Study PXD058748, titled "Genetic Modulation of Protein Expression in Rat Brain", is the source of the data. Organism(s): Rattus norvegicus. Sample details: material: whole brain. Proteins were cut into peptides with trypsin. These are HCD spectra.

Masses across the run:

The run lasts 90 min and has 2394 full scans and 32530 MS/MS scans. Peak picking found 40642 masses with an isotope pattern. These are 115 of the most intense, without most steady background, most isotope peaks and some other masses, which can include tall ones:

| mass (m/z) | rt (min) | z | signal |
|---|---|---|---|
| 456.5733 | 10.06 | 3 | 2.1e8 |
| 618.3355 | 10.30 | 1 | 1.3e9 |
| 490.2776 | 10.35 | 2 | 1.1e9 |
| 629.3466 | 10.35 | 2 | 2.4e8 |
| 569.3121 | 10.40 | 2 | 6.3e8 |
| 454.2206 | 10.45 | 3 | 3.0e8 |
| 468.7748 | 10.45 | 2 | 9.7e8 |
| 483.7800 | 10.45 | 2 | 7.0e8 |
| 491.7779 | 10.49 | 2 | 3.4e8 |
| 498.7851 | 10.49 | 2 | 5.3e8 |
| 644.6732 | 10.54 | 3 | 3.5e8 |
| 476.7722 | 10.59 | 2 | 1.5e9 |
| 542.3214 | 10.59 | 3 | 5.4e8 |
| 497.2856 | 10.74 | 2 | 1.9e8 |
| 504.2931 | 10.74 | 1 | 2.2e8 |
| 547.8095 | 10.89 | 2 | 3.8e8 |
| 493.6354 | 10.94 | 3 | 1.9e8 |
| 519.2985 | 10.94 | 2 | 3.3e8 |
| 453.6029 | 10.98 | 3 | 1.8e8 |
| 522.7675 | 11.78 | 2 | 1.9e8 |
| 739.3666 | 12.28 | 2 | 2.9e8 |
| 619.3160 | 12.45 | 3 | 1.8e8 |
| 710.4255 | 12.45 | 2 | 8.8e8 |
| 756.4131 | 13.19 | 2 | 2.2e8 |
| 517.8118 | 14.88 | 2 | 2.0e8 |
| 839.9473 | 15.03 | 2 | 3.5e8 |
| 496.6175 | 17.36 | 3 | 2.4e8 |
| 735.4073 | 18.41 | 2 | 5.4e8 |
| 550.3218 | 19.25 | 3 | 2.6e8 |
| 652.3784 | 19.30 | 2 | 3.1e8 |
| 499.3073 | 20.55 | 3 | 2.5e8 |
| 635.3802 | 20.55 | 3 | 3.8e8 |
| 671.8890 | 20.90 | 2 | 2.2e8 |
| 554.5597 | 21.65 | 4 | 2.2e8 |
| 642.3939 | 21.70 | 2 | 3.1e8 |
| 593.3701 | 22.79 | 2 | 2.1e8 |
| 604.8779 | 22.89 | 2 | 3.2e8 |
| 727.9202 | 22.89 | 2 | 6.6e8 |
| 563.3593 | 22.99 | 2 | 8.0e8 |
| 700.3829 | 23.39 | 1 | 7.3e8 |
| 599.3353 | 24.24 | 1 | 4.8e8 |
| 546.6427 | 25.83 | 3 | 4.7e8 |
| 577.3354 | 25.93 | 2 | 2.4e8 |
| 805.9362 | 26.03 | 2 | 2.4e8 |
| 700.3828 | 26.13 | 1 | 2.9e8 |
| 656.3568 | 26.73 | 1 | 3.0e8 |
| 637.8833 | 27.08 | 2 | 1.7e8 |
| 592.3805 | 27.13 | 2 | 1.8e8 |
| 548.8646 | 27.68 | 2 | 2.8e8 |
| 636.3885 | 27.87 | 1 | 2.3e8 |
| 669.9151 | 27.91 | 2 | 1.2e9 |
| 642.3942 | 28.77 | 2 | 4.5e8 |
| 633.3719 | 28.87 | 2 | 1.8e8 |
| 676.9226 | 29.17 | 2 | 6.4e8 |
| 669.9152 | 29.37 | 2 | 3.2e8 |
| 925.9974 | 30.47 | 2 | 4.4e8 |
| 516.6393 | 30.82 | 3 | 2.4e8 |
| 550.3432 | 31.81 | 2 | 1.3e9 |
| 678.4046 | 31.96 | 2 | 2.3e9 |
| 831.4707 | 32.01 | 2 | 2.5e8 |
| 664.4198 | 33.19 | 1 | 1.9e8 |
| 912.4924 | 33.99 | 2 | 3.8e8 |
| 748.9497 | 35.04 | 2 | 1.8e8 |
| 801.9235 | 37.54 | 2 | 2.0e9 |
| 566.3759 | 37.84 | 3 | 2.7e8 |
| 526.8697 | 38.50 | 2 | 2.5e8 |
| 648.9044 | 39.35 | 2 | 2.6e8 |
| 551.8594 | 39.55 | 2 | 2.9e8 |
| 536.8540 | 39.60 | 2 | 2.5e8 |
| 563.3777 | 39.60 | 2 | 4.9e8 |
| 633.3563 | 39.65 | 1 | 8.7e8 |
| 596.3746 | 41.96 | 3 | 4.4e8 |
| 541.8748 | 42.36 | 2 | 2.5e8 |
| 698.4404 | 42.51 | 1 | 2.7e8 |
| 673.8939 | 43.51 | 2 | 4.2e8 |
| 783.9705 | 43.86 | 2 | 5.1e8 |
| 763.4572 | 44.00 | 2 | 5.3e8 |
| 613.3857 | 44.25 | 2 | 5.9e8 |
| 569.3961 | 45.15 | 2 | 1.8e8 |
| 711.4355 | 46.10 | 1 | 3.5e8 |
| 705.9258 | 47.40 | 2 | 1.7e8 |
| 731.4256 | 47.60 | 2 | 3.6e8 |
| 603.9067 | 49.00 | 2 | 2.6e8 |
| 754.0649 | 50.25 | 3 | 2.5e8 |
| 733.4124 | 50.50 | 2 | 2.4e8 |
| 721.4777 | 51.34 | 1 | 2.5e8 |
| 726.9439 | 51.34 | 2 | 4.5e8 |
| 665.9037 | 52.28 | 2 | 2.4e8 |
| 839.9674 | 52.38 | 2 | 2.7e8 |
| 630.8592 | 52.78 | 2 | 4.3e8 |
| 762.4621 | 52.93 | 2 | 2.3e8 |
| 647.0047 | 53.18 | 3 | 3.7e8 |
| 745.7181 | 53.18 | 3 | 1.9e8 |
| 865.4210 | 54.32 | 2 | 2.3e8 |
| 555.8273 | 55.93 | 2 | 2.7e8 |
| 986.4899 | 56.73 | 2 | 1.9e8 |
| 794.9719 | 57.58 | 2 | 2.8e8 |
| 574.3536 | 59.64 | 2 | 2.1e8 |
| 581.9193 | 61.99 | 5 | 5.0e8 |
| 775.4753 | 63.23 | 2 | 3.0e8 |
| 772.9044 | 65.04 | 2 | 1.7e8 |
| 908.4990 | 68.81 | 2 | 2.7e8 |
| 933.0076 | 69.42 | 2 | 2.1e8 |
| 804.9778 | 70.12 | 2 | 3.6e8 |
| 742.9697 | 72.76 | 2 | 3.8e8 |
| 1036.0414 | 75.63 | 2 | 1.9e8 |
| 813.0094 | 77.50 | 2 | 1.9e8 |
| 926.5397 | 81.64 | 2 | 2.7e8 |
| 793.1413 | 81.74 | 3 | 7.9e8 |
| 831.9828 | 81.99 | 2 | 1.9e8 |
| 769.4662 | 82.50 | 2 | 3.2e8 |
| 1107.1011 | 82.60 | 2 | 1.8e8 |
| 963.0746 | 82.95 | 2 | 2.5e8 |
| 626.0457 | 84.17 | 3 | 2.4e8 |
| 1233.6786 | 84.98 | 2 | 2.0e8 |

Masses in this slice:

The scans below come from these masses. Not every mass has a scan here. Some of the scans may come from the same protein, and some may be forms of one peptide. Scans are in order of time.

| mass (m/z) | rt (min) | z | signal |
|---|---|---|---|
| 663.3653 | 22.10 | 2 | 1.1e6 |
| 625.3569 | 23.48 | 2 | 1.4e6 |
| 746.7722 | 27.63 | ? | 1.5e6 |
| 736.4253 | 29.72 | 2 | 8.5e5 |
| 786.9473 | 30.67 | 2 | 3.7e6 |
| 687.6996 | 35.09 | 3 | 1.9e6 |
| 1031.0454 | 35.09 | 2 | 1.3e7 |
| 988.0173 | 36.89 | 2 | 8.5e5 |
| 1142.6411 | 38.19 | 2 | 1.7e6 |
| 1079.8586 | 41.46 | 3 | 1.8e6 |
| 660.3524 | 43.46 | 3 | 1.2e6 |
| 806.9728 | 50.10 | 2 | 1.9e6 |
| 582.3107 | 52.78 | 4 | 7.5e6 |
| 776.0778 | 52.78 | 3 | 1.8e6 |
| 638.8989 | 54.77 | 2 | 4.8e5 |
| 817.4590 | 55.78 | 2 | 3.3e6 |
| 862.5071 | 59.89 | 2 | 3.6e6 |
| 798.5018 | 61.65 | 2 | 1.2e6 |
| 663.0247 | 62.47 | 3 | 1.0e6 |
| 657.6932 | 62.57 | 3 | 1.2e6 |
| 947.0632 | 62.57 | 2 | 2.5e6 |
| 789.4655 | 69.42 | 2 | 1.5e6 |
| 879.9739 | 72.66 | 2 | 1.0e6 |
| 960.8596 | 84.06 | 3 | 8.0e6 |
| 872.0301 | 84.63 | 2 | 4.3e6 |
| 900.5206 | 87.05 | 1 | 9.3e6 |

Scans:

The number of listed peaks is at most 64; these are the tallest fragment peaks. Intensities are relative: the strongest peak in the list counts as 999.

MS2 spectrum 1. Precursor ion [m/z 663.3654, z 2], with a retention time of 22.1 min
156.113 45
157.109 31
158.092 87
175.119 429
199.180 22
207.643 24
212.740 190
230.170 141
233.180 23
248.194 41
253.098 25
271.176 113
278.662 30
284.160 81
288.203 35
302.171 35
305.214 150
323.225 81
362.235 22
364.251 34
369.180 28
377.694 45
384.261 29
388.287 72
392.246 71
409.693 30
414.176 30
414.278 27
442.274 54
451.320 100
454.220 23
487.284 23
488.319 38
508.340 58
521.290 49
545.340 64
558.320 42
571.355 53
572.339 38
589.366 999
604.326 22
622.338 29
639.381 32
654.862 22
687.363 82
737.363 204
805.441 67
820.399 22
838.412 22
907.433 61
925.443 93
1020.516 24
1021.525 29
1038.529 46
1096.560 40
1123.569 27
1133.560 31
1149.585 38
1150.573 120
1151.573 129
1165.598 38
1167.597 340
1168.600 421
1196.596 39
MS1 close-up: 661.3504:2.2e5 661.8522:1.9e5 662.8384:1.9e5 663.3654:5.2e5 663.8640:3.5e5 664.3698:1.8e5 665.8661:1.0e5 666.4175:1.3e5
Matched peaks:
175.119	y1
288.203	y2
488.319	y4
589.366	y5
805.441	y7
392.246	b1
521.290	b2
622.338	b3
737.363	b4
838.412	b5
925.443	b6
1038.529	b7
157.109	y1-H2O
158.092	y1-NH3
271.176	y2-NH3
384.261	y3-NH3
571.355	y5-H2O
572.339	y5-NH3
687.363	y6-NH3
604.326	b3-H2O
820.399	b5-H2O
907.433	b6-H2O
1020.516	b7-H2O
364.251	a1
284.160	TSL-H2O internal
302.171	TSL internal
305.214	tag ion
1021.525	b7-H2O 13C
ID: [TMTpro]-SETDTSLIR [firm, 99%]
From: T-complex protein 1 subunit zeta (Cct6a, F7ELS2)

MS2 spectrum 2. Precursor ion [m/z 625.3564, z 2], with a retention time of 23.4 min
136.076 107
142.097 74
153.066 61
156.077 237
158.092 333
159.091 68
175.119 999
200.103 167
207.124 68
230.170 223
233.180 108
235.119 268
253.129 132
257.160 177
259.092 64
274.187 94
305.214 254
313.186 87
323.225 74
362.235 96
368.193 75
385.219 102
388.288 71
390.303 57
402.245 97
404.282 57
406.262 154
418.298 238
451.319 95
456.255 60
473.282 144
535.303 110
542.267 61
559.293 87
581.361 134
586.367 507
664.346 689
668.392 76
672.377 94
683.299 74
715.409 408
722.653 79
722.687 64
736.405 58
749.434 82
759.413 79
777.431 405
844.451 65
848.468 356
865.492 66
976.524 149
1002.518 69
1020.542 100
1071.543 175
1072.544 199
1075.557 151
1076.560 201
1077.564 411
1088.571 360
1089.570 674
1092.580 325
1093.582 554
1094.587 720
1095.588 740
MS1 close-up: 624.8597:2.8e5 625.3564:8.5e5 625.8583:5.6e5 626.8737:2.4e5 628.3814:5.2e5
Matched peaks:
175.119	y1
274.187	y2
402.245	y3
473.282	y4
586.367	y5
715.409	y6
844.451	y7
406.262	b1
535.303	b2
664.346	b3
777.431	b4
848.468	b5
976.524	b6
158.092	y1-NH3
257.160	y2-NH3
385.219	y3-NH3
456.255	y4-NH3
759.413	b4-H2O
749.434	a4
313.186	LAQ internal
305.214	tag ion
ID: [TMTpro]-TEELAQVR [firm, 99%]
From: KN motif and ankyrin repeat domains 4 (Kank4, D4A6X3)

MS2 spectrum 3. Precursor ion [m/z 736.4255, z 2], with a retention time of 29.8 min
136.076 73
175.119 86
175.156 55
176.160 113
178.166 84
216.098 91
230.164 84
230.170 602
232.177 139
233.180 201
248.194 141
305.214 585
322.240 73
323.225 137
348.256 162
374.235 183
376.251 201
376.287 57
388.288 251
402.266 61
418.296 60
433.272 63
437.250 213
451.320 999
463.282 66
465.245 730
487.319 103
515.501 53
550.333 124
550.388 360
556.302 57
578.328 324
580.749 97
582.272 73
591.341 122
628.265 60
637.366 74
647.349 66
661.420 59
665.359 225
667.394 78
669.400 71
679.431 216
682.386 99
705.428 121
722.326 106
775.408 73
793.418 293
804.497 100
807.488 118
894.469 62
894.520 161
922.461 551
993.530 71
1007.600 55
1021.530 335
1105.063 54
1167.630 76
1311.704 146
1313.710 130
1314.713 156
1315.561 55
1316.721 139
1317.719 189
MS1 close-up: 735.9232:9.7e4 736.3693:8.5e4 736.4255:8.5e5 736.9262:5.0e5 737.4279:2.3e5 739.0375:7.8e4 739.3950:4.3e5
Matched peaks:
451.320	y1
550.388	y2
679.431	y3
807.488	y4
894.520	y5
1007.600	y6
465.245	b1
578.328	b2
665.359	b3
793.418	b4
922.461	b5
1021.530	b6
661.420	y3-H2O
647.349	b3-H2O
775.408	b4-H2O
437.250	a1
550.333	a2
637.366	a3
894.469	a5
993.530	a6
216.098	SQ internal
305.214	tag ion
ID: [TMTpro]-C[Carbamidomethyl]LSQEVK[TMTpro] [firm, 99%]
From: Rab GTPase-binding effector protein 2 (Rabep2, Q62835)

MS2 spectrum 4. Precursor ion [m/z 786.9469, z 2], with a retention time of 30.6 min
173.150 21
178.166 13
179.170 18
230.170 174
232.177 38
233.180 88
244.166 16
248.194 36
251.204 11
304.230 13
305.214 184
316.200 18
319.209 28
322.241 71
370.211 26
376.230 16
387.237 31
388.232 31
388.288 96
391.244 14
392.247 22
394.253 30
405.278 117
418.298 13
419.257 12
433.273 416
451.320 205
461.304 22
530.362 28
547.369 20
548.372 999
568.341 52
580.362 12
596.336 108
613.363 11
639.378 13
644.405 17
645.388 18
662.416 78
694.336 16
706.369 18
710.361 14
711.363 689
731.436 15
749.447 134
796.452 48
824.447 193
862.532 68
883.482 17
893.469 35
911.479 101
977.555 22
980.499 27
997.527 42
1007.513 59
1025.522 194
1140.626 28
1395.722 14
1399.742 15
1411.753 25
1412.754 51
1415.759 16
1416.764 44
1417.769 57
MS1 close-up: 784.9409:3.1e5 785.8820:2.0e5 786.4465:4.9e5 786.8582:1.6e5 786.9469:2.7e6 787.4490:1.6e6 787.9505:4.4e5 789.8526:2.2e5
Matched peaks:
451.320	y1
548.372	y2
662.416	y3
749.447	y4
862.532	y5
977.555	y6
1140.626	y7
433.273	b1
596.336	b2
711.363	b3
824.447	b4
911.479	b5
1025.522	b6
530.362	y2-H2O
644.405	y3-H2O
645.388	y3-NH3
731.436	y4-H2O
694.336	b3-NH3
893.469	b5-H2O
1007.513	b6-H2O
405.278	a1
568.341	a2
796.452	a4
883.482	a5
997.527	a6
305.214	tag ion
ID: [TMTpro]-QYDISNPK[TMTpro] [firm, 99%]
From: Methanethiol oxidase (Selenbp1, Q8VIF7)

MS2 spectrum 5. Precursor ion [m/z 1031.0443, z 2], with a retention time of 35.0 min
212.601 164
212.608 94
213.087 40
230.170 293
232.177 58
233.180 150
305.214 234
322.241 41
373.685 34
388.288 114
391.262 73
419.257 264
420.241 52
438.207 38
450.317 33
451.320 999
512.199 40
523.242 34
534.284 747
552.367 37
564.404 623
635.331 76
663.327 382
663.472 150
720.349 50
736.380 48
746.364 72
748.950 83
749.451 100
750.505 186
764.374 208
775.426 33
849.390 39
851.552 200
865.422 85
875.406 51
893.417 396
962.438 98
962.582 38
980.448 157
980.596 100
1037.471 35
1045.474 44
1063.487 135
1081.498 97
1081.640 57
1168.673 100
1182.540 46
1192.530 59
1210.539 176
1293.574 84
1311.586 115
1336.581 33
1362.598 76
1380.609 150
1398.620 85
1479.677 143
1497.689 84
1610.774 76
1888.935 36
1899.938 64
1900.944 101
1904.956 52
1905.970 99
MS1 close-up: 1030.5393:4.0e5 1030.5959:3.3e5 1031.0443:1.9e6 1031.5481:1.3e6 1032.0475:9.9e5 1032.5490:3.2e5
Matched peaks:
451.320	y1
564.404	y2
663.472	y3
750.505	y4
851.552	y5
980.596	y6
1081.640	y7
1168.673	y8
419.257	b1
534.284	b2
663.327	b3
764.374	b4
893.417	b5
980.448	b6
1081.498	b7
1210.539	b8
1311.586	b9
1398.620	b10
1497.689	b11
1610.774	b12
962.582	y6-H2O
746.364	b4-H2O
875.406	b5-H2O
962.438	b6-H2O
1063.487	b7-H2O
1192.530	b8-H2O
1293.574	b9-H2O
1380.609	b10-H2O
1479.677	b11-H2O
391.262	a1
635.331	a3
736.380	a4
865.422	a5
1182.540	a8
305.214	tag ion
ID: [TMTpro]-NDETESTETSVLK[TMTpro] [firm, 99%]
From: Ankyrin 2 (Ank2, A0A0G2KAS9)

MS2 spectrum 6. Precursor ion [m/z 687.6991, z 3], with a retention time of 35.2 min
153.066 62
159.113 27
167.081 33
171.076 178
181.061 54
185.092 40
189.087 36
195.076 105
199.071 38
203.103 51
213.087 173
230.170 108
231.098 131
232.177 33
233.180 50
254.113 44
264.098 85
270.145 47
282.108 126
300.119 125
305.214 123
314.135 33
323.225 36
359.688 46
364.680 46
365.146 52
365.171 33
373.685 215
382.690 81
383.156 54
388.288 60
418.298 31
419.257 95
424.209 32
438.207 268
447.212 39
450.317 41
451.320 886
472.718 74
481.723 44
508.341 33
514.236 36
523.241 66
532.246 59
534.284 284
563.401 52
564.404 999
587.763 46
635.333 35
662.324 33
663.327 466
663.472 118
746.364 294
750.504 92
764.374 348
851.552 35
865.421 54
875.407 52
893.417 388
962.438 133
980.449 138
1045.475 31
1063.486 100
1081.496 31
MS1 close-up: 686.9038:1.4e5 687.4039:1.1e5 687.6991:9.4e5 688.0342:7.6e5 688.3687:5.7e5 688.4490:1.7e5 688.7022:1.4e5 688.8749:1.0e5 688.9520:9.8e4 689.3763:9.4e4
The same neutral mass as scan 5, in a different charge state and at about the same time. The peaks in common include scan 5's b5, b6, b7, y1, y2, y3, y4 and y5.
Matched peaks:
451.320	y1
564.404	y2
663.472	y3
750.504	y4
851.552	y5
419.257	b1
534.284	b2
663.327	b3
764.374	b4
893.417	b5
980.449	b6
1081.496	b7
746.364	b4-H2O
875.407	b5-H2O
962.438	b6-H2O
1063.486	b7-H2O
635.333	a3
865.421	a5
171.076	ST-H2O internal
189.087	ST internal
203.103	ET-CO internal
213.087	ET-H2O internal
231.098	ET internal
305.214	tag ion
ID: [TMTpro]-NDETESTETSVLK[TMTpro] [firm, 99%]
From: Ankyrin 2 (Ank2, A0A0G2KAS9)

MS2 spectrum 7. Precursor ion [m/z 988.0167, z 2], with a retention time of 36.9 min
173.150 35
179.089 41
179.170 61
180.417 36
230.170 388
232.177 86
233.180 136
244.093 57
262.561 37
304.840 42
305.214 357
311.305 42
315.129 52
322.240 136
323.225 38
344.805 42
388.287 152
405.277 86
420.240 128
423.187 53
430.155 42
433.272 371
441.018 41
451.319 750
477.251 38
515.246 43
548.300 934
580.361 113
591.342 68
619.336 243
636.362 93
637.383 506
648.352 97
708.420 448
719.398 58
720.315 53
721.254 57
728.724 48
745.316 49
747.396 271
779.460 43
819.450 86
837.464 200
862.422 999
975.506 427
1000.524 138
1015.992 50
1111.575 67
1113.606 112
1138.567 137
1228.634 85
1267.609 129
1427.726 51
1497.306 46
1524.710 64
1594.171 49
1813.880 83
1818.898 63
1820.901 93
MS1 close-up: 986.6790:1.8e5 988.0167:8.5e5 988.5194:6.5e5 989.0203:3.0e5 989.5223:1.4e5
Matched peaks:
451.319	y1
580.361	y2
637.383	y3
708.420	y4
837.464	y5
1000.524	y6
1113.606	y7
1228.634	y8
1427.726	y10
433.272	b1
548.300	b2
619.336	b3
747.396	b4
862.422	b5
975.506	b6
1138.567	b7
1267.609	b8
1524.710	b11
819.450	y5-H2O
405.277	a1
591.342	a3
719.398	a4
244.093	QD internal
315.129	DAQ internal
430.155	DAQD internal
305.214	tag ion
ID: [TMTpro]-QDAQDLYEAGEK[TMTpro] [firm, 99%]
From: Annexin A4 (Anxa4, P55260)

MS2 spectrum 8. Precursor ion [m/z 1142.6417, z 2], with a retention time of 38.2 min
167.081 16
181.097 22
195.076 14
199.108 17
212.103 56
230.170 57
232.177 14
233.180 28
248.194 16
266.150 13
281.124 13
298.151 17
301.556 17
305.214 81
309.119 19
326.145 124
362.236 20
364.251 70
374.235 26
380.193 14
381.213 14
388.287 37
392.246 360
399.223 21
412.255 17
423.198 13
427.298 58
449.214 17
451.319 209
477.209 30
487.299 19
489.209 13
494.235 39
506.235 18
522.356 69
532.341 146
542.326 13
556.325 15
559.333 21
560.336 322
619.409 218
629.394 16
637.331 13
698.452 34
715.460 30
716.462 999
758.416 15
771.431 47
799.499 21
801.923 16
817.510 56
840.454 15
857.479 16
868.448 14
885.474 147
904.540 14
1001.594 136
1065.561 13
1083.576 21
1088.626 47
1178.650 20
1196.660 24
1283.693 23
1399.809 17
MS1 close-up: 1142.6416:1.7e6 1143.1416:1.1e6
Matched peaks:
451.319	y1
522.356	y2
619.409	y3
716.462	y4
817.510	y5
904.540	y6
1001.594	y7
1088.626	y8
1399.809	y11
392.246	b1
560.336	b3
771.431	b5
885.474	b6
1083.576	b8
1196.660	b9
1283.693	b10
698.452	y4-H2O
799.499	y5-H2O
542.326	b3-H2O
868.448	b6-NH3
1065.561	b8-H2O
1178.650	b9-H2O
364.251	a1
532.341	a3
857.479	a6
181.097	PT-H2O internal
199.108	PT internal
212.103	PN internal
266.150	PAP internal
326.145	PNN internal
380.193	PAPN internal
399.223	PTLS internal
423.198	PNNP internal
494.235	PAPNN internal
637.331	PNNPTL internal
305.214	tag ion
ID: [TMTpro]-SPAPNNPTLSPSTPPAK[TMTpro] [firm, 99%]
From: Myb-binding protein 1A (Mybbp1a, O35821)

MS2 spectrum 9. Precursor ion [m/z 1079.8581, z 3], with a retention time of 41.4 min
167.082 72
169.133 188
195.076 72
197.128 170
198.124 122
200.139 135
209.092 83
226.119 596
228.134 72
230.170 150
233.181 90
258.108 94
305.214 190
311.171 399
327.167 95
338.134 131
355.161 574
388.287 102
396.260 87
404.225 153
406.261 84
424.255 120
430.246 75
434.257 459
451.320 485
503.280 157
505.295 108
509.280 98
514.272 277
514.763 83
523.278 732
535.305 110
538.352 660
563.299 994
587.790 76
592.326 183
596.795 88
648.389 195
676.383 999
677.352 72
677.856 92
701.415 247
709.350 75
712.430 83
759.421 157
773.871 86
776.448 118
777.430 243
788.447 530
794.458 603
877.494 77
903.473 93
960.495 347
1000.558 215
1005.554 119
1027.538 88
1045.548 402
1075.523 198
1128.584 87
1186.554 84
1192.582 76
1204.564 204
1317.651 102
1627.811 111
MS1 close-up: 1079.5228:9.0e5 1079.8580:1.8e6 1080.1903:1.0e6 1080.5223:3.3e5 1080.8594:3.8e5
Matched peaks:
451.320	y1
538.352	y2
701.415	y3
788.447	y4
903.473	y5
960.495	y6
1075.523	y7
1204.564	y8
1317.651	y9
1627.811	y12
434.257	b1
563.299	b2
676.383	b3
777.430	b4
1186.554	y8-H2O
759.421	b4-H2O
1045.548	b7-CH4SO
1192.582	b8-CH4SO
406.261	a1
535.305	a2
648.389	a3
169.133	PV-CO internal
197.128	PV internal
198.124	PQ-CO internal
200.139	NI-CO internal
226.119	PQ internal
228.134	NI internal
258.108	QE internal
311.171	PVN internal
338.134	SYS internal
355.161	PQE internal
424.255	PVNI internal
305.214	tag ion
ID: [TMTpro]-EEITM[Oxidation]QGM[Oxidation]PQEPVNIEDGDSYSK[TMTpro] [good, 90%]
From: Ankyrin 2 (Ank2, A0A0G2KAS9)

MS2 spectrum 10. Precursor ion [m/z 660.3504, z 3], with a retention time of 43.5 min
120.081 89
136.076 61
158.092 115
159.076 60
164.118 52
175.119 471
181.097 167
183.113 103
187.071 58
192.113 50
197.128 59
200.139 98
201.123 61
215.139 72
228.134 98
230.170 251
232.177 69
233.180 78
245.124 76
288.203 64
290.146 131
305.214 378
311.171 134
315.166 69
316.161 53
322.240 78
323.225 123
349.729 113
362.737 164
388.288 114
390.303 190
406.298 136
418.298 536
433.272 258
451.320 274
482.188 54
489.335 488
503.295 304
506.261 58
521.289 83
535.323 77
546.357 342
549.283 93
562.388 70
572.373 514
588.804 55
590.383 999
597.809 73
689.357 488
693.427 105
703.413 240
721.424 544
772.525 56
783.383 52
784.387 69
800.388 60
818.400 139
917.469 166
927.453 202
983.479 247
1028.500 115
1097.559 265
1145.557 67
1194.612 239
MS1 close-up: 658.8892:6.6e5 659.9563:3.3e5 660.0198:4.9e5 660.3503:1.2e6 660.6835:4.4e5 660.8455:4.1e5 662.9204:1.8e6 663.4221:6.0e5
Matched peaks:
175.119	y1
503.295	y5
689.357	y7
818.400	y8
917.469	y9
418.298	b1
489.335	b2
590.383	b3
721.424	b4
158.092	y1-NH3
245.124	y2-NH3
316.161	y3-NH3
800.388	y8-H2O
1097.559	y11-CH4SO
1194.612	y12-CH4SO
572.373	b3-H2O
703.413	b4-H2O
390.303	a1
562.388	a3
693.427	a4
159.076	AS internal
187.071	EG internal
305.214	tag ion
ID: [TMTpro]-LATMPPM[Oxidation]VEGEGLASR [good, 90%]
From: Ankyrin 2 (Ank2, A0A0G2KAS9)

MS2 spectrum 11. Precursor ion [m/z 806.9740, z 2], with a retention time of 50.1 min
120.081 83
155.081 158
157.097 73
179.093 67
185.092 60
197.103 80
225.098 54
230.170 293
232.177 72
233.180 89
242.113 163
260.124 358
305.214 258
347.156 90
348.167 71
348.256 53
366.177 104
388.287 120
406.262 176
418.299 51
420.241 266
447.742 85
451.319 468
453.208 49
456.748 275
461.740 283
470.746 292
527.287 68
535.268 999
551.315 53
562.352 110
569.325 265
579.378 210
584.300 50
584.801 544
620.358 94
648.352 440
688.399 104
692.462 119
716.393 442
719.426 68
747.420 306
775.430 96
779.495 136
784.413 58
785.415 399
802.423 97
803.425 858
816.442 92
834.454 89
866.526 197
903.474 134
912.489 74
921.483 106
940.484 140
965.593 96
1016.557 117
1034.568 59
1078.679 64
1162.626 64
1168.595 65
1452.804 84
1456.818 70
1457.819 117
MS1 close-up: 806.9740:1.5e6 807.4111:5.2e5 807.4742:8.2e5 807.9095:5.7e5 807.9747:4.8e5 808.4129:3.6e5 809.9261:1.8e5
Matched peaks:
451.319	y1
579.378	y2
692.462	y3
779.495	y4
866.526	y5
965.593	y6
1078.679	y7
420.241	b1
535.268	b2
648.352	b3
747.420	b4
834.454	b5
921.483	b6
1034.568	b7
1162.626	b8
562.352	y2-NH3
816.442	b5-H2O
903.474	b6-H2O
1016.557	b7-H2O
620.358	a3
719.426	a4
305.214	tag ion
ID: [TMTpro]-DDIVSSLQK[TMTpro] [firm, 99%]
From: Protein FAM81A (Fam81a, D4A7T8)

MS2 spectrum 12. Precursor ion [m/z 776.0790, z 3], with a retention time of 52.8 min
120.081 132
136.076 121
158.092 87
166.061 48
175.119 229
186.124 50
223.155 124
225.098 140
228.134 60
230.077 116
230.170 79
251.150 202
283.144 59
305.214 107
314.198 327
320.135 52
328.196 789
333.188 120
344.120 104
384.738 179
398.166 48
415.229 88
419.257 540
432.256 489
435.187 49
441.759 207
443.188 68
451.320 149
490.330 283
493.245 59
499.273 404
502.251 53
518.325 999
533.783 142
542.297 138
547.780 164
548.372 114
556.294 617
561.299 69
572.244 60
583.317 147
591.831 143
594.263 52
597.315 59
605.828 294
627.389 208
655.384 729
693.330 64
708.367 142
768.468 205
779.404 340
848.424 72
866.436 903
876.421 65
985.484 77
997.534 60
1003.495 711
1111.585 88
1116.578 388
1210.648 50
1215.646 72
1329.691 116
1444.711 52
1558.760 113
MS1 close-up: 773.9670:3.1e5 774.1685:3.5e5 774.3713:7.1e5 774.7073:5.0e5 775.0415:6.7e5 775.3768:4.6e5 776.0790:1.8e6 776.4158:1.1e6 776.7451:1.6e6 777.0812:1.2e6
Matched peaks:
175.119	y1
333.188	y3
432.256	y4
561.299	y5
708.367	y6
779.404	y7
866.436	y8
1003.495	y9
502.251	y9^2+
1116.578	y10
1215.646	y11
1329.691	y12
1444.711	y13
1558.760	y14
419.257	b1
518.325	b2
655.384	b3
328.196	b3^2+
768.468	b4
384.738	b4^2+
441.759	b5^2+
997.534	b6
499.273	b6^2+
1111.585	b7
556.294	b7^2+
1210.648	b8
605.828	b8^2+
158.092	y1-NH3
415.229	y4-NH3
848.424	y8-H2O
985.484	y9-H2O
493.245	y9-H2O^2+
547.780	b7-NH3^2+
597.315	b8-NH3^2+
490.330	a2
627.389	a3
223.155	HI-CO internal
225.098	HS internal
228.134	IN internal
230.077	ND internal
251.150	HI internal
344.120	NDN internal
435.187	SAFE internal
443.188	NDNV internal
120.081	Imm-F
305.214	tag ion
ID: [TMTpro]-NVHINDNVLHSAFEVGTR [firm, 99%]
From: GDP-L-fucose synthase (Gfus, G3V762)

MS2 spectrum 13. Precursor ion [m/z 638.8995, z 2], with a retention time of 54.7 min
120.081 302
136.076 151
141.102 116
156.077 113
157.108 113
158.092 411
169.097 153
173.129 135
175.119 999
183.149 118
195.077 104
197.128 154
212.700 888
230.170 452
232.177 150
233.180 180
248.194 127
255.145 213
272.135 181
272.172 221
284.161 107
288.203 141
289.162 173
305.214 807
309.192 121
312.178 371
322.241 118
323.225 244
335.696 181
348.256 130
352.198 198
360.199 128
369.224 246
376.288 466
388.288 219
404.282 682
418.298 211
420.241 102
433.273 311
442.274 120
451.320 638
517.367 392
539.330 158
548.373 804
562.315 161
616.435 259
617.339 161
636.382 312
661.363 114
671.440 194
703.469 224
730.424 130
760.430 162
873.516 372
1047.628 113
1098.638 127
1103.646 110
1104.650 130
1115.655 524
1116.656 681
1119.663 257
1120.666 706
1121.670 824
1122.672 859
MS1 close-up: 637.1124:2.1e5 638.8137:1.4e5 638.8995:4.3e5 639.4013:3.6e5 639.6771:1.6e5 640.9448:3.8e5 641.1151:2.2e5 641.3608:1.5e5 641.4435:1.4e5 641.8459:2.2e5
Matched peaks:
175.119	y1
289.162	y3
360.199	y4
661.363	y7
760.430	y8
873.516	y9
404.282	b1
517.367	b2
616.435	b3
703.469	b4
157.108	y1-H2O
158.092	y1-NH3
272.135	y3-NH3
376.288	a1
305.214	tag ion
ID: [TMTpro]-VLVSLTAGGR [firm, 99%]
From: Annexin A4 (Anxa4, P55260)

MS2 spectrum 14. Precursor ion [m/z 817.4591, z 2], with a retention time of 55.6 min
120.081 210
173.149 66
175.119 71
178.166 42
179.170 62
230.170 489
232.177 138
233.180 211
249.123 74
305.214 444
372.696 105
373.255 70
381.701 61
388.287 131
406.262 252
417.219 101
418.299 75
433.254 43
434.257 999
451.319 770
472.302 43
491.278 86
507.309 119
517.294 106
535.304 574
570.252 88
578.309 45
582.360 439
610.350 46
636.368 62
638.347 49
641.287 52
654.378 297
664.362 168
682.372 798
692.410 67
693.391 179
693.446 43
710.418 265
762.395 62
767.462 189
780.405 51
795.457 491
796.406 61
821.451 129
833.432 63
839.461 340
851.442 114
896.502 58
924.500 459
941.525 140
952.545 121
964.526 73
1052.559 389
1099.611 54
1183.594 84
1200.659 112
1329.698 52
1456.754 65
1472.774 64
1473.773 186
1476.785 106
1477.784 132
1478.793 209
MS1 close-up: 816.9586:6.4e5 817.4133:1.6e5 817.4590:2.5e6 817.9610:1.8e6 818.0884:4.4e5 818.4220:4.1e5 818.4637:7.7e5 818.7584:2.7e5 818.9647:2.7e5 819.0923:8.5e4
Matched peaks:
451.319	y1
582.360	y2
710.418	y3
839.461	y4
952.545	y5
1099.611	y6
1200.659	y7
434.257	b1
535.304	b2
682.372	b3
795.457	b4
924.500	b5
1052.559	b6
1183.594	b7
692.410	y3-H2O
693.391	y3-NH3
821.451	y4-H2O
517.294	b2-H2O
664.362	b3-H2O
406.262	a1
507.309	a2
654.378	a3
767.462	a4
896.502	a5
249.123	TF internal
120.081	Imm-F
305.214	tag ion
ID: [TMTpro]-ETFIEQMK[TMTpro] [firm, 99%]
From: non-specific serine/threonine protein kinase (Wnk2, A0A0G2KAS8)
Apparently also in the isolation window: [TMTpro]-ESGTTALFFAAQQGHNDVVR (3+, m/z 818.09): y1 175.119, y3 373.255, b3 578.309, b5 780.405, y7 796.406, b6 851.442, b7 964.526, b10 1329.698

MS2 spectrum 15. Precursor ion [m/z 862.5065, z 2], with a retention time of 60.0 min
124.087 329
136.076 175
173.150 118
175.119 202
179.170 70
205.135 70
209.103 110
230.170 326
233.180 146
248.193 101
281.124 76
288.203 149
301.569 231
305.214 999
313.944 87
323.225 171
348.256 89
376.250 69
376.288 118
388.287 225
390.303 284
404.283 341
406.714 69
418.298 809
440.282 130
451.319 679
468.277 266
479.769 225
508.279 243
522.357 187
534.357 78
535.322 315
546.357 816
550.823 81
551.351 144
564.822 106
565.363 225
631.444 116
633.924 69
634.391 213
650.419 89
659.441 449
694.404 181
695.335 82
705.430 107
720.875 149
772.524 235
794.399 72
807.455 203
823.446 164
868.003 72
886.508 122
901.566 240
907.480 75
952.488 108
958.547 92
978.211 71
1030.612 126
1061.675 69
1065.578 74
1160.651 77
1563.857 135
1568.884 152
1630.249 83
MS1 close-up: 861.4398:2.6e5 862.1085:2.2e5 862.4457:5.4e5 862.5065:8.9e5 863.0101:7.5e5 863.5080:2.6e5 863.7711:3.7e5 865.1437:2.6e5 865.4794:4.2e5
Matched peaks:
451.319	y1
565.363	y2
694.404	y3
823.446	y4
952.488	y5
1065.578	y6
418.298	b1
546.357	b2
659.441	b3
772.524	b4
901.566	b5
1030.612	b6
1160.651	y7-H2O
390.303	a1
631.444	a3
305.214	tag ion
ID: [TMTpro]-LQLLEEENK[TMTpro] [firm, 99%]
From: Mitochondrial fission factor (Mff, A0A0G2K2M2)

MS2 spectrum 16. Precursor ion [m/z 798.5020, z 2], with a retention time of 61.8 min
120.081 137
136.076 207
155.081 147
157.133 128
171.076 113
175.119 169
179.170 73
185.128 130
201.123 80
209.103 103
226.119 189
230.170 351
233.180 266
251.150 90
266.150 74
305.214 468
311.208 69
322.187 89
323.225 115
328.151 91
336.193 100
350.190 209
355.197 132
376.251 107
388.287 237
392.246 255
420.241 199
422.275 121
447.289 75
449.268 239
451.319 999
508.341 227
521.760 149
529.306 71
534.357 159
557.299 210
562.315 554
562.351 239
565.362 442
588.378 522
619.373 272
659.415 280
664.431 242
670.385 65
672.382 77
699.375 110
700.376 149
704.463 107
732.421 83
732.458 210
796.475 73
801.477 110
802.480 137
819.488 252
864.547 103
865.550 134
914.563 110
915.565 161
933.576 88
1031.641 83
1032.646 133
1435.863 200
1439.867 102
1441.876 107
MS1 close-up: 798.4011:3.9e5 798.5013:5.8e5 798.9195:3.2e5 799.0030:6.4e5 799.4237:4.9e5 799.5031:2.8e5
Matched peaks:
451.319	y1
508.341	y2
565.362	y3
664.431	y4
864.547	y6
392.246	b1
449.268	b2
562.351	b3
619.373	b4
732.458	b5
819.488	b6
1031.641	b8
801.477	b6-H2O
914.563	b7-H2O
534.357	a3
704.463	a5
305.214	tag ion
ID: [TMTpro]-SGLGLSIVGGK[TMTpro] [firm, 99%]
From: InaD-like protein (Patj, F1MAD2)

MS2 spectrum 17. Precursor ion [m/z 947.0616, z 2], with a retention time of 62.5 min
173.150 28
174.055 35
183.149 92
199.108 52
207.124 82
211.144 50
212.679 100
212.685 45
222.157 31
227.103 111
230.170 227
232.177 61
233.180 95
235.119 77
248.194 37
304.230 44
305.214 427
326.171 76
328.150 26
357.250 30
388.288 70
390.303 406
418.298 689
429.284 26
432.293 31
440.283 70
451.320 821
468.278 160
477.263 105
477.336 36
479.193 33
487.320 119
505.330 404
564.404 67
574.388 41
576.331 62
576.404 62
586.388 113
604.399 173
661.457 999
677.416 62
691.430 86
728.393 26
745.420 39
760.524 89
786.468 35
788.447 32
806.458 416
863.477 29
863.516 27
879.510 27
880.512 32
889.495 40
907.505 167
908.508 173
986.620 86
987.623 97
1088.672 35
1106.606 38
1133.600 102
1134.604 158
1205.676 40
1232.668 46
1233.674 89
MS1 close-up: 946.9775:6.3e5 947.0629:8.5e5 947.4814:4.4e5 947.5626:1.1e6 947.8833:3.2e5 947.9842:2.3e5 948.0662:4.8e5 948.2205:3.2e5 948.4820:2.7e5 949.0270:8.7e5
Matched peaks:
451.320	y1
564.404	y2
661.457	y3
760.524	y4
986.620	y6
418.298	b1
505.330	b2
604.399	b3
691.430	b4
806.458	b5
907.505	b6
1133.600	b8
1232.668	b9
487.320	b2-H2O
586.388	b3-H2O
788.447	b5-H2O
889.495	b6-H2O
390.303	a1
477.336	a2
576.404	a3
879.510	a6
183.149	PI-CO internal
199.108	TP internal
211.144	PI internal
227.103	PE internal
326.171	PEV internal
328.150	TPE internal
305.214	tag ion
908.508	b6 13C
987.623	y6 13C
ID: [TMTpro]-ISVSDTPEVPIK[TMTpro] [firm, 99%]
From: Dual specificity protein phosphatase 15 (Dusp15, B4F7B7)

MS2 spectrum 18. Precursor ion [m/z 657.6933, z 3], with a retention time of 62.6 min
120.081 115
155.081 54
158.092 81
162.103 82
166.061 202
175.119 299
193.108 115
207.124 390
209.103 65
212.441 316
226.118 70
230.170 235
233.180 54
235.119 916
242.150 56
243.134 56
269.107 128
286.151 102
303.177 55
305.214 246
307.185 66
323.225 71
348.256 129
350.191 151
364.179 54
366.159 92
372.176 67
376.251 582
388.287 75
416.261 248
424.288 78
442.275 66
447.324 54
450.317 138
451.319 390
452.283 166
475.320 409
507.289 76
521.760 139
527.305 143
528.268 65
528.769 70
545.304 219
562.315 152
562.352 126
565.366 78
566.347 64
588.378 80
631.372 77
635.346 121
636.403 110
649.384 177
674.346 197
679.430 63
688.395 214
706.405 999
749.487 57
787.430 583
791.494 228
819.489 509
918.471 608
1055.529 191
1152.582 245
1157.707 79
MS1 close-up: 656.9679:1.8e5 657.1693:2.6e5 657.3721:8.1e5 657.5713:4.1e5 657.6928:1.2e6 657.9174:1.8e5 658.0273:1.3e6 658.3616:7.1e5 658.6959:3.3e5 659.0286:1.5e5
Matched peaks:
175.119	y1
303.177	y2
416.261	y3
545.304	y4
674.346	y5
787.430	y6
918.471	y7
1055.529	y8
528.268	y8^2+
1152.582	y9
376.251	b1
475.320	b2
562.352	b3
649.384	b4
706.405	b5
819.489	b6
527.305	b8^2+
158.092	y1-NH3
286.151	y2-NH3
631.372	b4-H2O
688.395	b5-H2O
348.256	a1
447.324	a2
791.494	a6
207.124	PH-CO internal
235.119	PH internal
242.150	LQ internal
243.134	IE internal
269.107	HM internal
366.159	PHM internal
372.176	IEE internal
305.214	tag ion
528.769	y8^2+ 13C
ID: [TMTpro]-AVSSGLPHMIEELQR [firm, 99%]
From: Cullin 2 (Cul2, D4A0H4)

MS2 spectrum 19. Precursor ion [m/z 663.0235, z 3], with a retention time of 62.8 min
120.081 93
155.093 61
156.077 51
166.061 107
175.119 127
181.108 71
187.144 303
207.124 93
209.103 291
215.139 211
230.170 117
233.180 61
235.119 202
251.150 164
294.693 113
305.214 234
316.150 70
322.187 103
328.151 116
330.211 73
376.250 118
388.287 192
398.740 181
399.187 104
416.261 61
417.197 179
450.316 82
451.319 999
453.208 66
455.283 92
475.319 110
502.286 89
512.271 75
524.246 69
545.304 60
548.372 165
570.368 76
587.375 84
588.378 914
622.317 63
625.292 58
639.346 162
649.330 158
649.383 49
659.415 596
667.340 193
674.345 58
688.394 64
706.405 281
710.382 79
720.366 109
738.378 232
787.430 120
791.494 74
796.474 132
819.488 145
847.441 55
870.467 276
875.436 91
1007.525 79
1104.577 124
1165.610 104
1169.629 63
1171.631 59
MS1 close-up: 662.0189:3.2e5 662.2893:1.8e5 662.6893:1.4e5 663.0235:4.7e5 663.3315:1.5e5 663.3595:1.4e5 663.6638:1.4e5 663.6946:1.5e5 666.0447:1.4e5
Relative to scan 18, this peptide measures about 15.99 Da heavier. Shared peaks include scan 18's b4, b5, b6, y1, y3, y4, y5 and y6.
Matched peaks:
175.119	y1
416.261	y3
545.304	y4
674.345	y5
787.430	y6
376.250	b1
475.319	b2
649.383	b4
706.405	b5
819.488	b6
870.467	y7-CH4SO
1007.525	y8-CH4SO
1104.577	y9-CH4SO
688.394	b5-H2O
791.494	a6
305.214	tag ion
ID: [TMTpro]-AVSSGLPHM[Oxidation]IEELQR [good, 90%]
From: Cullin 2 (Cul2, D4A0H4)

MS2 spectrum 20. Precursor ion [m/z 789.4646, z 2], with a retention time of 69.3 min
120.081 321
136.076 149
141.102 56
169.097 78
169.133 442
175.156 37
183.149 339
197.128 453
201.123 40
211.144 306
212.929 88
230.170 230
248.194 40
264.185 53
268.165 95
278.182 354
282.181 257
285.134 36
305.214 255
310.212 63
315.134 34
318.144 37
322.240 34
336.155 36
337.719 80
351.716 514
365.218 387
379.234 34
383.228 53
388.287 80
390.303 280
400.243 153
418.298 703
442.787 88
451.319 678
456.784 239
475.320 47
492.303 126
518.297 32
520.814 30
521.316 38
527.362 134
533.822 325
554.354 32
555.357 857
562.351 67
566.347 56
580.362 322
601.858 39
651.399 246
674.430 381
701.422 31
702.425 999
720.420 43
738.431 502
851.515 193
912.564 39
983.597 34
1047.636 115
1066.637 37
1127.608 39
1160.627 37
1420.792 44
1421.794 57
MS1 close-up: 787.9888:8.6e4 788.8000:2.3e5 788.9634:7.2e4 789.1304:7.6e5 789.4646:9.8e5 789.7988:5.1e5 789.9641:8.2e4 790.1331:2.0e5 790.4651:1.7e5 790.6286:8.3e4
Matched peaks:
451.319	y1
566.347	y2
1160.627	y8
418.298	b1
475.320	b2
1127.608	b8
390.303	a1
120.081	Imm-F
305.214	tag ion
ID: [TMTpro]-LGFGSFVDK[TMTpro] [tentative, 45%]; else [TMTpro]-IGFGSFVDK[TMTpro] [tentative, 45%]
The I/L forms fit the peaks equally well.
From: Integrin beta (rCG_52552, A6IRK0)
Apparently also in the isolation window: [TMTpro]-IHFPLATYAPVISAEK[TMTpro] (3+, m/z 789.13): b2 555.357, y2 580.362, y3 651.399, b3 702.425, y4 738.431, y5 851.515, b5 912.564, b6 983.597, y7 1047.636

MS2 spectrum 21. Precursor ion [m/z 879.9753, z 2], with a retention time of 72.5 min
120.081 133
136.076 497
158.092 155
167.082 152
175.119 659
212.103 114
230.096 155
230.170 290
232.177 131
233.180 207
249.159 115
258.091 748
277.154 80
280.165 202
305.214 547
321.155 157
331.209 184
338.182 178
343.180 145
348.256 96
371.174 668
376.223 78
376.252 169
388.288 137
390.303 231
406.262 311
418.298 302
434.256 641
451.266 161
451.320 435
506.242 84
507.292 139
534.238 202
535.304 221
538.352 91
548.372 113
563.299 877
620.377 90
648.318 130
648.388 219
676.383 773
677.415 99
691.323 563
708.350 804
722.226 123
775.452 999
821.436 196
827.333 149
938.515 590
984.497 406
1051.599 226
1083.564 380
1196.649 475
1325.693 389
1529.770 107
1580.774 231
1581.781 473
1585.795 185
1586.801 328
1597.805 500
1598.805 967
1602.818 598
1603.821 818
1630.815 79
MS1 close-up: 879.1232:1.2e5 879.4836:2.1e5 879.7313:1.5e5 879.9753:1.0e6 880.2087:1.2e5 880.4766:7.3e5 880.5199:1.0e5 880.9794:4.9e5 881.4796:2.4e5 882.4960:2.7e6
Matched peaks:
175.119	y1
338.182	y2
451.266	y3
708.350	y5
821.436	y6
984.497	y7
1083.564	y8
1196.649	y9
1325.693	y10
434.256	b1
563.299	b2
676.383	b3
775.452	b4
938.515	b5
1051.599	b6
158.092	y1-NH3
321.155	y2-NH3
691.323	y5-NH3
406.262	a1
535.304	a2
648.388	a3
230.096	PC[Carbamidomethyl]-CO internal
249.159	YL-CO internal
258.091	PC[Carbamidomethyl] internal
277.154	YL internal
371.174	LPC[Carbamidomethyl] internal
376.223	IVY internal
534.238	YLPC[Carbamidomethyl] internal
136.076	Imm-Y
305.214	tag ion
ID: [TMTpro]-EEIVYLPC[Carbamidomethyl]IYR [firm, 99%]
From: Methanethiol oxidase (Selenbp1, Q8VIF7)

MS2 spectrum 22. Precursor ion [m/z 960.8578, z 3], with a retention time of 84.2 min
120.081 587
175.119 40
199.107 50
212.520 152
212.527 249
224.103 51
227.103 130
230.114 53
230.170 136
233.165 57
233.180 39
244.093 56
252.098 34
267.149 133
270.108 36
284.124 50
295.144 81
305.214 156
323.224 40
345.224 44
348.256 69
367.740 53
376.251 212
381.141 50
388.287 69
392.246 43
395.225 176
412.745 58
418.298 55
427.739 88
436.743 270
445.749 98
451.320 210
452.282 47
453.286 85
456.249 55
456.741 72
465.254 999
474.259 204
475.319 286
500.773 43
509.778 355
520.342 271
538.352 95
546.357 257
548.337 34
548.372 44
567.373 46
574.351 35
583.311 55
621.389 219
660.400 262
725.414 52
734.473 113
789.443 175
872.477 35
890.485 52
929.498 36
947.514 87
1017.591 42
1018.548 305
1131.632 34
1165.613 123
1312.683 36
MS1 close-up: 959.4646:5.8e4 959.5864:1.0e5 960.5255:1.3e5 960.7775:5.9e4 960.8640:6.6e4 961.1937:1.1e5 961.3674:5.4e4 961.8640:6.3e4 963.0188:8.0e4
Matched peaks:
451.320	y1
538.352	y2
376.251	b1
475.319	b2
546.357	b3
660.400	b4
789.443	b5
890.485	b6
947.514	b7
1018.548	b8
1165.613	b9
1312.683	b10
520.342	y2-H2O
621.389	y3-CH4SO
734.473	y4-CH4SO
1017.591	y7-CH4SO
1131.632	y8-CH4SO
872.477	b6-H2O
929.498	b7-H2O
348.256	a1
230.114	TGA internal
284.124	GPE internal
120.081	Imm-F
305.214	tag ion
ID: [TMTpro]-AVANETGAFFFLINGPEIM[Oxidation]SK[TMTpro] [firm, 99%]
From: Transitional endoplasmic reticulum ATPase (Vcp, P46462)

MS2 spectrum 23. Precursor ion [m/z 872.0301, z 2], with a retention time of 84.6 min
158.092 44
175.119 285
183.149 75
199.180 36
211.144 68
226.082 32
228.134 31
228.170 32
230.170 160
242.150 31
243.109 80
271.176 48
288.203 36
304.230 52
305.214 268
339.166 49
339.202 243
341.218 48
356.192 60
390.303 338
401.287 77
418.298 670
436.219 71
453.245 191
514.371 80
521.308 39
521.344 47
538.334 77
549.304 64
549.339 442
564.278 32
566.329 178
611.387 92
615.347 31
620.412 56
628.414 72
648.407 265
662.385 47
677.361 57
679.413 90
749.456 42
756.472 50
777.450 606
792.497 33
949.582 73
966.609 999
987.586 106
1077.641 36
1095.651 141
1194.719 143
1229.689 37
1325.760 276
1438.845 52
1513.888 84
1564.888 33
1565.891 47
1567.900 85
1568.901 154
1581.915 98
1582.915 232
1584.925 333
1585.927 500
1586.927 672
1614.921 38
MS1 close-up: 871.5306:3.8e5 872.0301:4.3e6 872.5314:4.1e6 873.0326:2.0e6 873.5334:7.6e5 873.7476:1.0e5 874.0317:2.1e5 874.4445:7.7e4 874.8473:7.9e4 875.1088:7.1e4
Matched peaks:
175.119	y1
288.203	y2
401.287	y3
514.371	y4
628.414	y5
756.472	y6
966.609	y8
1095.651	y9
1194.719	y10
1325.760	y11
418.298	b1
549.339	b2
648.407	b3
777.450	b4
987.586	b6
1229.689	b8
158.092	y1-NH3
271.176	y2-NH3
611.387	y5-NH3
949.582	y8-NH3
1077.641	y9-H2O
390.303	a1
521.344	a2
620.412	a3
749.456	a4
183.149	PL-CO internal
211.144	PL internal
228.134	NI internal
242.150	LQ internal
243.109	QN internal
339.202	PLQ internal
341.218	NIL internal
356.192	LQN internal
453.245	PLQN internal
566.329	PLQNI internal
679.413	PLQNIL internal
305.214	tag ion
ID: [TMTpro]-LMVEPLQNILIR [firm, 99%]
From: Cullin 2 (Cul2, D4A0H4)

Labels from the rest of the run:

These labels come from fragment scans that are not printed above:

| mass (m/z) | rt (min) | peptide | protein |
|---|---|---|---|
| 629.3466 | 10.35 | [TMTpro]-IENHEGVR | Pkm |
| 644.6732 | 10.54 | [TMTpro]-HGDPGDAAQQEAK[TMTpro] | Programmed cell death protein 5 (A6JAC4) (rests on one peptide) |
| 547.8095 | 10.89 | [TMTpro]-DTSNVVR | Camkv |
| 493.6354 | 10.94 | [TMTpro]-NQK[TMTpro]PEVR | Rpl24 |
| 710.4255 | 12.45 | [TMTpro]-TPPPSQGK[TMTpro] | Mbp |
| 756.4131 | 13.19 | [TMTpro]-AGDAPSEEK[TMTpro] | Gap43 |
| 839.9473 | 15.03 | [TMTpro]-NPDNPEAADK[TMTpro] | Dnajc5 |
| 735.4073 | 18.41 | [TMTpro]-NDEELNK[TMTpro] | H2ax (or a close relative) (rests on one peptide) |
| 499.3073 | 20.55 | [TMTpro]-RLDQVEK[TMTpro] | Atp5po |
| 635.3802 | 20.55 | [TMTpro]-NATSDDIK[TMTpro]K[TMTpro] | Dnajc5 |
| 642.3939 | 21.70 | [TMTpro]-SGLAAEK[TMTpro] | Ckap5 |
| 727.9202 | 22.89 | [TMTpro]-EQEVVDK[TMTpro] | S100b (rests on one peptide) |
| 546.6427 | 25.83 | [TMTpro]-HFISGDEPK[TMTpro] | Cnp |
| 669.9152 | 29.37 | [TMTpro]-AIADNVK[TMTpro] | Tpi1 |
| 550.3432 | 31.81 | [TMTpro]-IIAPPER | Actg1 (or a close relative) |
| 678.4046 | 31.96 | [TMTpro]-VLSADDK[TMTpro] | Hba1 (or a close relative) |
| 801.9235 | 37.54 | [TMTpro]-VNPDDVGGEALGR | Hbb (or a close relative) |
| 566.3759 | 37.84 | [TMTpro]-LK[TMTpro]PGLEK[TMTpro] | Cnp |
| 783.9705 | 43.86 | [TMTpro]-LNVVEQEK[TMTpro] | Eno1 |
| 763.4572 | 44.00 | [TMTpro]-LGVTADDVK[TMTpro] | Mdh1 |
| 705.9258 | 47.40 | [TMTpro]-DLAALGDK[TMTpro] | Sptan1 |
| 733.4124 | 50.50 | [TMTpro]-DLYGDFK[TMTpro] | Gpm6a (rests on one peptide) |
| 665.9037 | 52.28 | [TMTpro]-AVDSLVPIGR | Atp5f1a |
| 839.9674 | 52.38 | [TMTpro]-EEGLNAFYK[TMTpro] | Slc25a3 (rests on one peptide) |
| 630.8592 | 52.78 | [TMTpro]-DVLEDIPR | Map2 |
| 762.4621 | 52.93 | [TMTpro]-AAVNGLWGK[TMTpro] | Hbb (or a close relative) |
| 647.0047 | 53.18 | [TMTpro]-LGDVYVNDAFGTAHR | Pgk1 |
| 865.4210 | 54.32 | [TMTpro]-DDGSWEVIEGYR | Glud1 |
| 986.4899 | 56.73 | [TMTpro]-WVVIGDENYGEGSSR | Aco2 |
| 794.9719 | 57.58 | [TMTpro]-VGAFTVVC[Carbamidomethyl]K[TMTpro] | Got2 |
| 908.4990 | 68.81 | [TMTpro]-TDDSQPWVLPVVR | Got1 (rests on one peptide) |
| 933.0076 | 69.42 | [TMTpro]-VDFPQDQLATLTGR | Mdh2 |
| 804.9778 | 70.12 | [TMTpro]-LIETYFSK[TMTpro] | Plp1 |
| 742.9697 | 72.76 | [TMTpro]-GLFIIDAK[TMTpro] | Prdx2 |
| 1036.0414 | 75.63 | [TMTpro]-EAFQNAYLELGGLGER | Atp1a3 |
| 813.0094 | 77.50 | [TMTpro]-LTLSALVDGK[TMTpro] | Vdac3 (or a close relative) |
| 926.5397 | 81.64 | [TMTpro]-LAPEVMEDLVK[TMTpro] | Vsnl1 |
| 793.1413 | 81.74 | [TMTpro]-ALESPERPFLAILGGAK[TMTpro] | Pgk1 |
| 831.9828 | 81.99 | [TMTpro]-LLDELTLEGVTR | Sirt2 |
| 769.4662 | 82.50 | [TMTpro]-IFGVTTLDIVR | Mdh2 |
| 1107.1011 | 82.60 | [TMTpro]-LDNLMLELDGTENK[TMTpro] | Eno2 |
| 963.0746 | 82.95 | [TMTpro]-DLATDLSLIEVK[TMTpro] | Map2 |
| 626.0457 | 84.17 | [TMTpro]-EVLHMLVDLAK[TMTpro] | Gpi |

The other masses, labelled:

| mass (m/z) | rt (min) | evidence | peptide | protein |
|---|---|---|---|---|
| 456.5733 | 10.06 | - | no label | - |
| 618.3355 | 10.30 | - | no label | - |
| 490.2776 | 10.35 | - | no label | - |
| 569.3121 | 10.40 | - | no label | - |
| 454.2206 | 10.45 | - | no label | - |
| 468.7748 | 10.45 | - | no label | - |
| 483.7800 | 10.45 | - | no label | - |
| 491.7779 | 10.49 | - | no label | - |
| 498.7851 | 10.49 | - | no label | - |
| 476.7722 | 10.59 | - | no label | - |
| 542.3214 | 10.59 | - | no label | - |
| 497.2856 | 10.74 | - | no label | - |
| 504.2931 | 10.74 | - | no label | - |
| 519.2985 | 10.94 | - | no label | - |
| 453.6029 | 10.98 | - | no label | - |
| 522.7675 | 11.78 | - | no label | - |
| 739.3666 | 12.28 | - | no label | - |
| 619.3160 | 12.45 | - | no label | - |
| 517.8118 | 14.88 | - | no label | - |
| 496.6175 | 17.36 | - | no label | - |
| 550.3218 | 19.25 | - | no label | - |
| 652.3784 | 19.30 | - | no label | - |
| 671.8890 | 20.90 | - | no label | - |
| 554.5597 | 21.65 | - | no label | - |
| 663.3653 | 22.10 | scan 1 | [TMTpro]-SETDTSLIR | Cct6a |
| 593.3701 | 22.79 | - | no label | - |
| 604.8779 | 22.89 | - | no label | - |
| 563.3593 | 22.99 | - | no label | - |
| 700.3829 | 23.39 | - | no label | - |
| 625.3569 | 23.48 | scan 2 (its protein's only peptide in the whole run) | [TMTpro]-TEELAQVR | Kank4 (rests on one peptide) |
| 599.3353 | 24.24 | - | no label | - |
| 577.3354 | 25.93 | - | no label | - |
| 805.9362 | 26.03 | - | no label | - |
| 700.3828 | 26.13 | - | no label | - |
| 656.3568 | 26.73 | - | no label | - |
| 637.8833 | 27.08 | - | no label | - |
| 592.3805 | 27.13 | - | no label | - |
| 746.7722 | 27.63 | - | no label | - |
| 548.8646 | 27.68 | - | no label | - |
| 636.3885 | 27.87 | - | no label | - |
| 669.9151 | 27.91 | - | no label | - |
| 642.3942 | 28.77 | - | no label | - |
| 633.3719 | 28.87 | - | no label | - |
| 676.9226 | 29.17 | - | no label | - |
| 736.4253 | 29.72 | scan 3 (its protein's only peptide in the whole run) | [TMTpro]-C[Carbamidomethyl]LSQEVK[TMTpro] | Rabep2 (rests on one peptide) |
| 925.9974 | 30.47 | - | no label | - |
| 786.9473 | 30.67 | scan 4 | [TMTpro]-QYDISNPK[TMTpro] | Selenbp1 |
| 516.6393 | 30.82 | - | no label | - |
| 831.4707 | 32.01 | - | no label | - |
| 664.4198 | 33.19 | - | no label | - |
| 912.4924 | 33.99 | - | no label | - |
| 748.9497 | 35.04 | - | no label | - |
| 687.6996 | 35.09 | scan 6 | [TMTpro]-NDETESTETSVLK[TMTpro] | Ank2 |
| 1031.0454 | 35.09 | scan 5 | [TMTpro]-NDETESTETSVLK[TMTpro] | Ank2 |
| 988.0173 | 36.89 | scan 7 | [TMTpro]-QDAQDLYEAGEK[TMTpro] | Anxa4 |
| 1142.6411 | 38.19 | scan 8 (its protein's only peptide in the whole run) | [TMTpro]-SPAPNNPTLSPSTPPAK[TMTpro] | Mybbp1a (rests on one peptide) |
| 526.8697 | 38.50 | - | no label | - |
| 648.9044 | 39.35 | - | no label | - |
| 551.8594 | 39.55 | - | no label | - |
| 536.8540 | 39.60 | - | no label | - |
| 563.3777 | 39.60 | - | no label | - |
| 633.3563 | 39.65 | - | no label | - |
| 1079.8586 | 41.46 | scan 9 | [TMTpro]-EEITM[Oxidation]QGM[Oxidation]PQEPVNIEDGDSYSK[TMTpro] | Ank2 |
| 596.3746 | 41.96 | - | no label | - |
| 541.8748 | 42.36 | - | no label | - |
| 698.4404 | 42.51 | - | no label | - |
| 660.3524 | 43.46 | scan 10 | [TMTpro]-LATMPPM[Oxidation]VEGEGLASR | Ank2 |
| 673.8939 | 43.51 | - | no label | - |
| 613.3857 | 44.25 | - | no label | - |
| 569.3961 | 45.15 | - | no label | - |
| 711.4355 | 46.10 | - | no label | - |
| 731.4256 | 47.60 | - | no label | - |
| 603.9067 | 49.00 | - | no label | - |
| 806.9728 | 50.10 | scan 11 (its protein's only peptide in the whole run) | [TMTpro]-DDIVSSLQK[TMTpro] | Fam81a (rests on one peptide) |
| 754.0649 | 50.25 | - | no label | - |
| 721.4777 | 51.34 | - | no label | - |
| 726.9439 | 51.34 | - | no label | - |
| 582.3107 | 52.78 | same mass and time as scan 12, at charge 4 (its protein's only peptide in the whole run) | [TMTpro]-NVHINDNVLHSAFEVGTR | Gfus (rests on one peptide) |
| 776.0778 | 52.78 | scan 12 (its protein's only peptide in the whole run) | [TMTpro]-NVHINDNVLHSAFEVGTR | Gfus (rests on one peptide) |
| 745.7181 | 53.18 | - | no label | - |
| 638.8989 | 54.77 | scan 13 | [TMTpro]-VLVSLTAGGR | Anxa4 |
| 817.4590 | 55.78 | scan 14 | [TMTpro]-ETFIEQMK[TMTpro] | Wnk2 |
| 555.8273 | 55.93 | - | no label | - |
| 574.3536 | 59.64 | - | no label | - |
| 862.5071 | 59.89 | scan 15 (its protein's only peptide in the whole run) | [TMTpro]-LQLLEEENK[TMTpro] | Mff (rests on one peptide) |
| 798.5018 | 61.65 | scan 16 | [TMTpro]-SGLGLSIVGGK[TMTpro] | Patj |
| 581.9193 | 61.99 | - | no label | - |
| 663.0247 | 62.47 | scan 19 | [TMTpro]-AVSSGLPHM[Oxidation]IEELQR | Cul2 |
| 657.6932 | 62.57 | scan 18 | [TMTpro]-AVSSGLPHMIEELQR | Cul2 |
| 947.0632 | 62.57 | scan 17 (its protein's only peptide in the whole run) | [TMTpro]-ISVSDTPEVPIK[TMTpro] | Dusp15 (rests on one peptide) |
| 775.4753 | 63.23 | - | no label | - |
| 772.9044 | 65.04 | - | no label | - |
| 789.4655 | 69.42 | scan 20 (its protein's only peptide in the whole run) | [TMTpro]-LGFGSFVDK[TMTpro] (I or L uncertain) | Integrin beta (A6IRK0) (rests on one peptide) |
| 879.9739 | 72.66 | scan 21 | [TMTpro]-EEIVYLPC[Carbamidomethyl]IYR | Selenbp1 |
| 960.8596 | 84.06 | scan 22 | [TMTpro]-AVANETGAFFFLINGPEIM[Oxidation]SK[TMTpro] | Vcp |
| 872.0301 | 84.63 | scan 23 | [TMTpro]-LMVEPLQNILIR | Cul2 |
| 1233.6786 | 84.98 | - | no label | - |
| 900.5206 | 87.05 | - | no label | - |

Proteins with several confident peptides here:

- Scans 4 and 21: 2 peptides of Methanethiol oxidase (Selenbp1, Q8VIF7). These scans cover residues 24-34 and 334-341 of its 472 residues.
- Scans 5, 6, 9 and 10: 3 peptides of Ankyrin 2 (Ank2, A0A0G2KAS9). These scans cover residues 1029-1044, 1491-1503 and 3911-3933 of its 4013 residues.
- Scans 7 and 13: 2 peptides of Annexin A4 (Anxa4, P55260). These scans cover residues 151-160 and 173-184 of its 319 residues.
- Scans 18, 19 and 23: 2 peptides of Cullin 2 (Cul2, D4A0H4). These scans cover residues 150-161 and 303-317 of its 745 residues.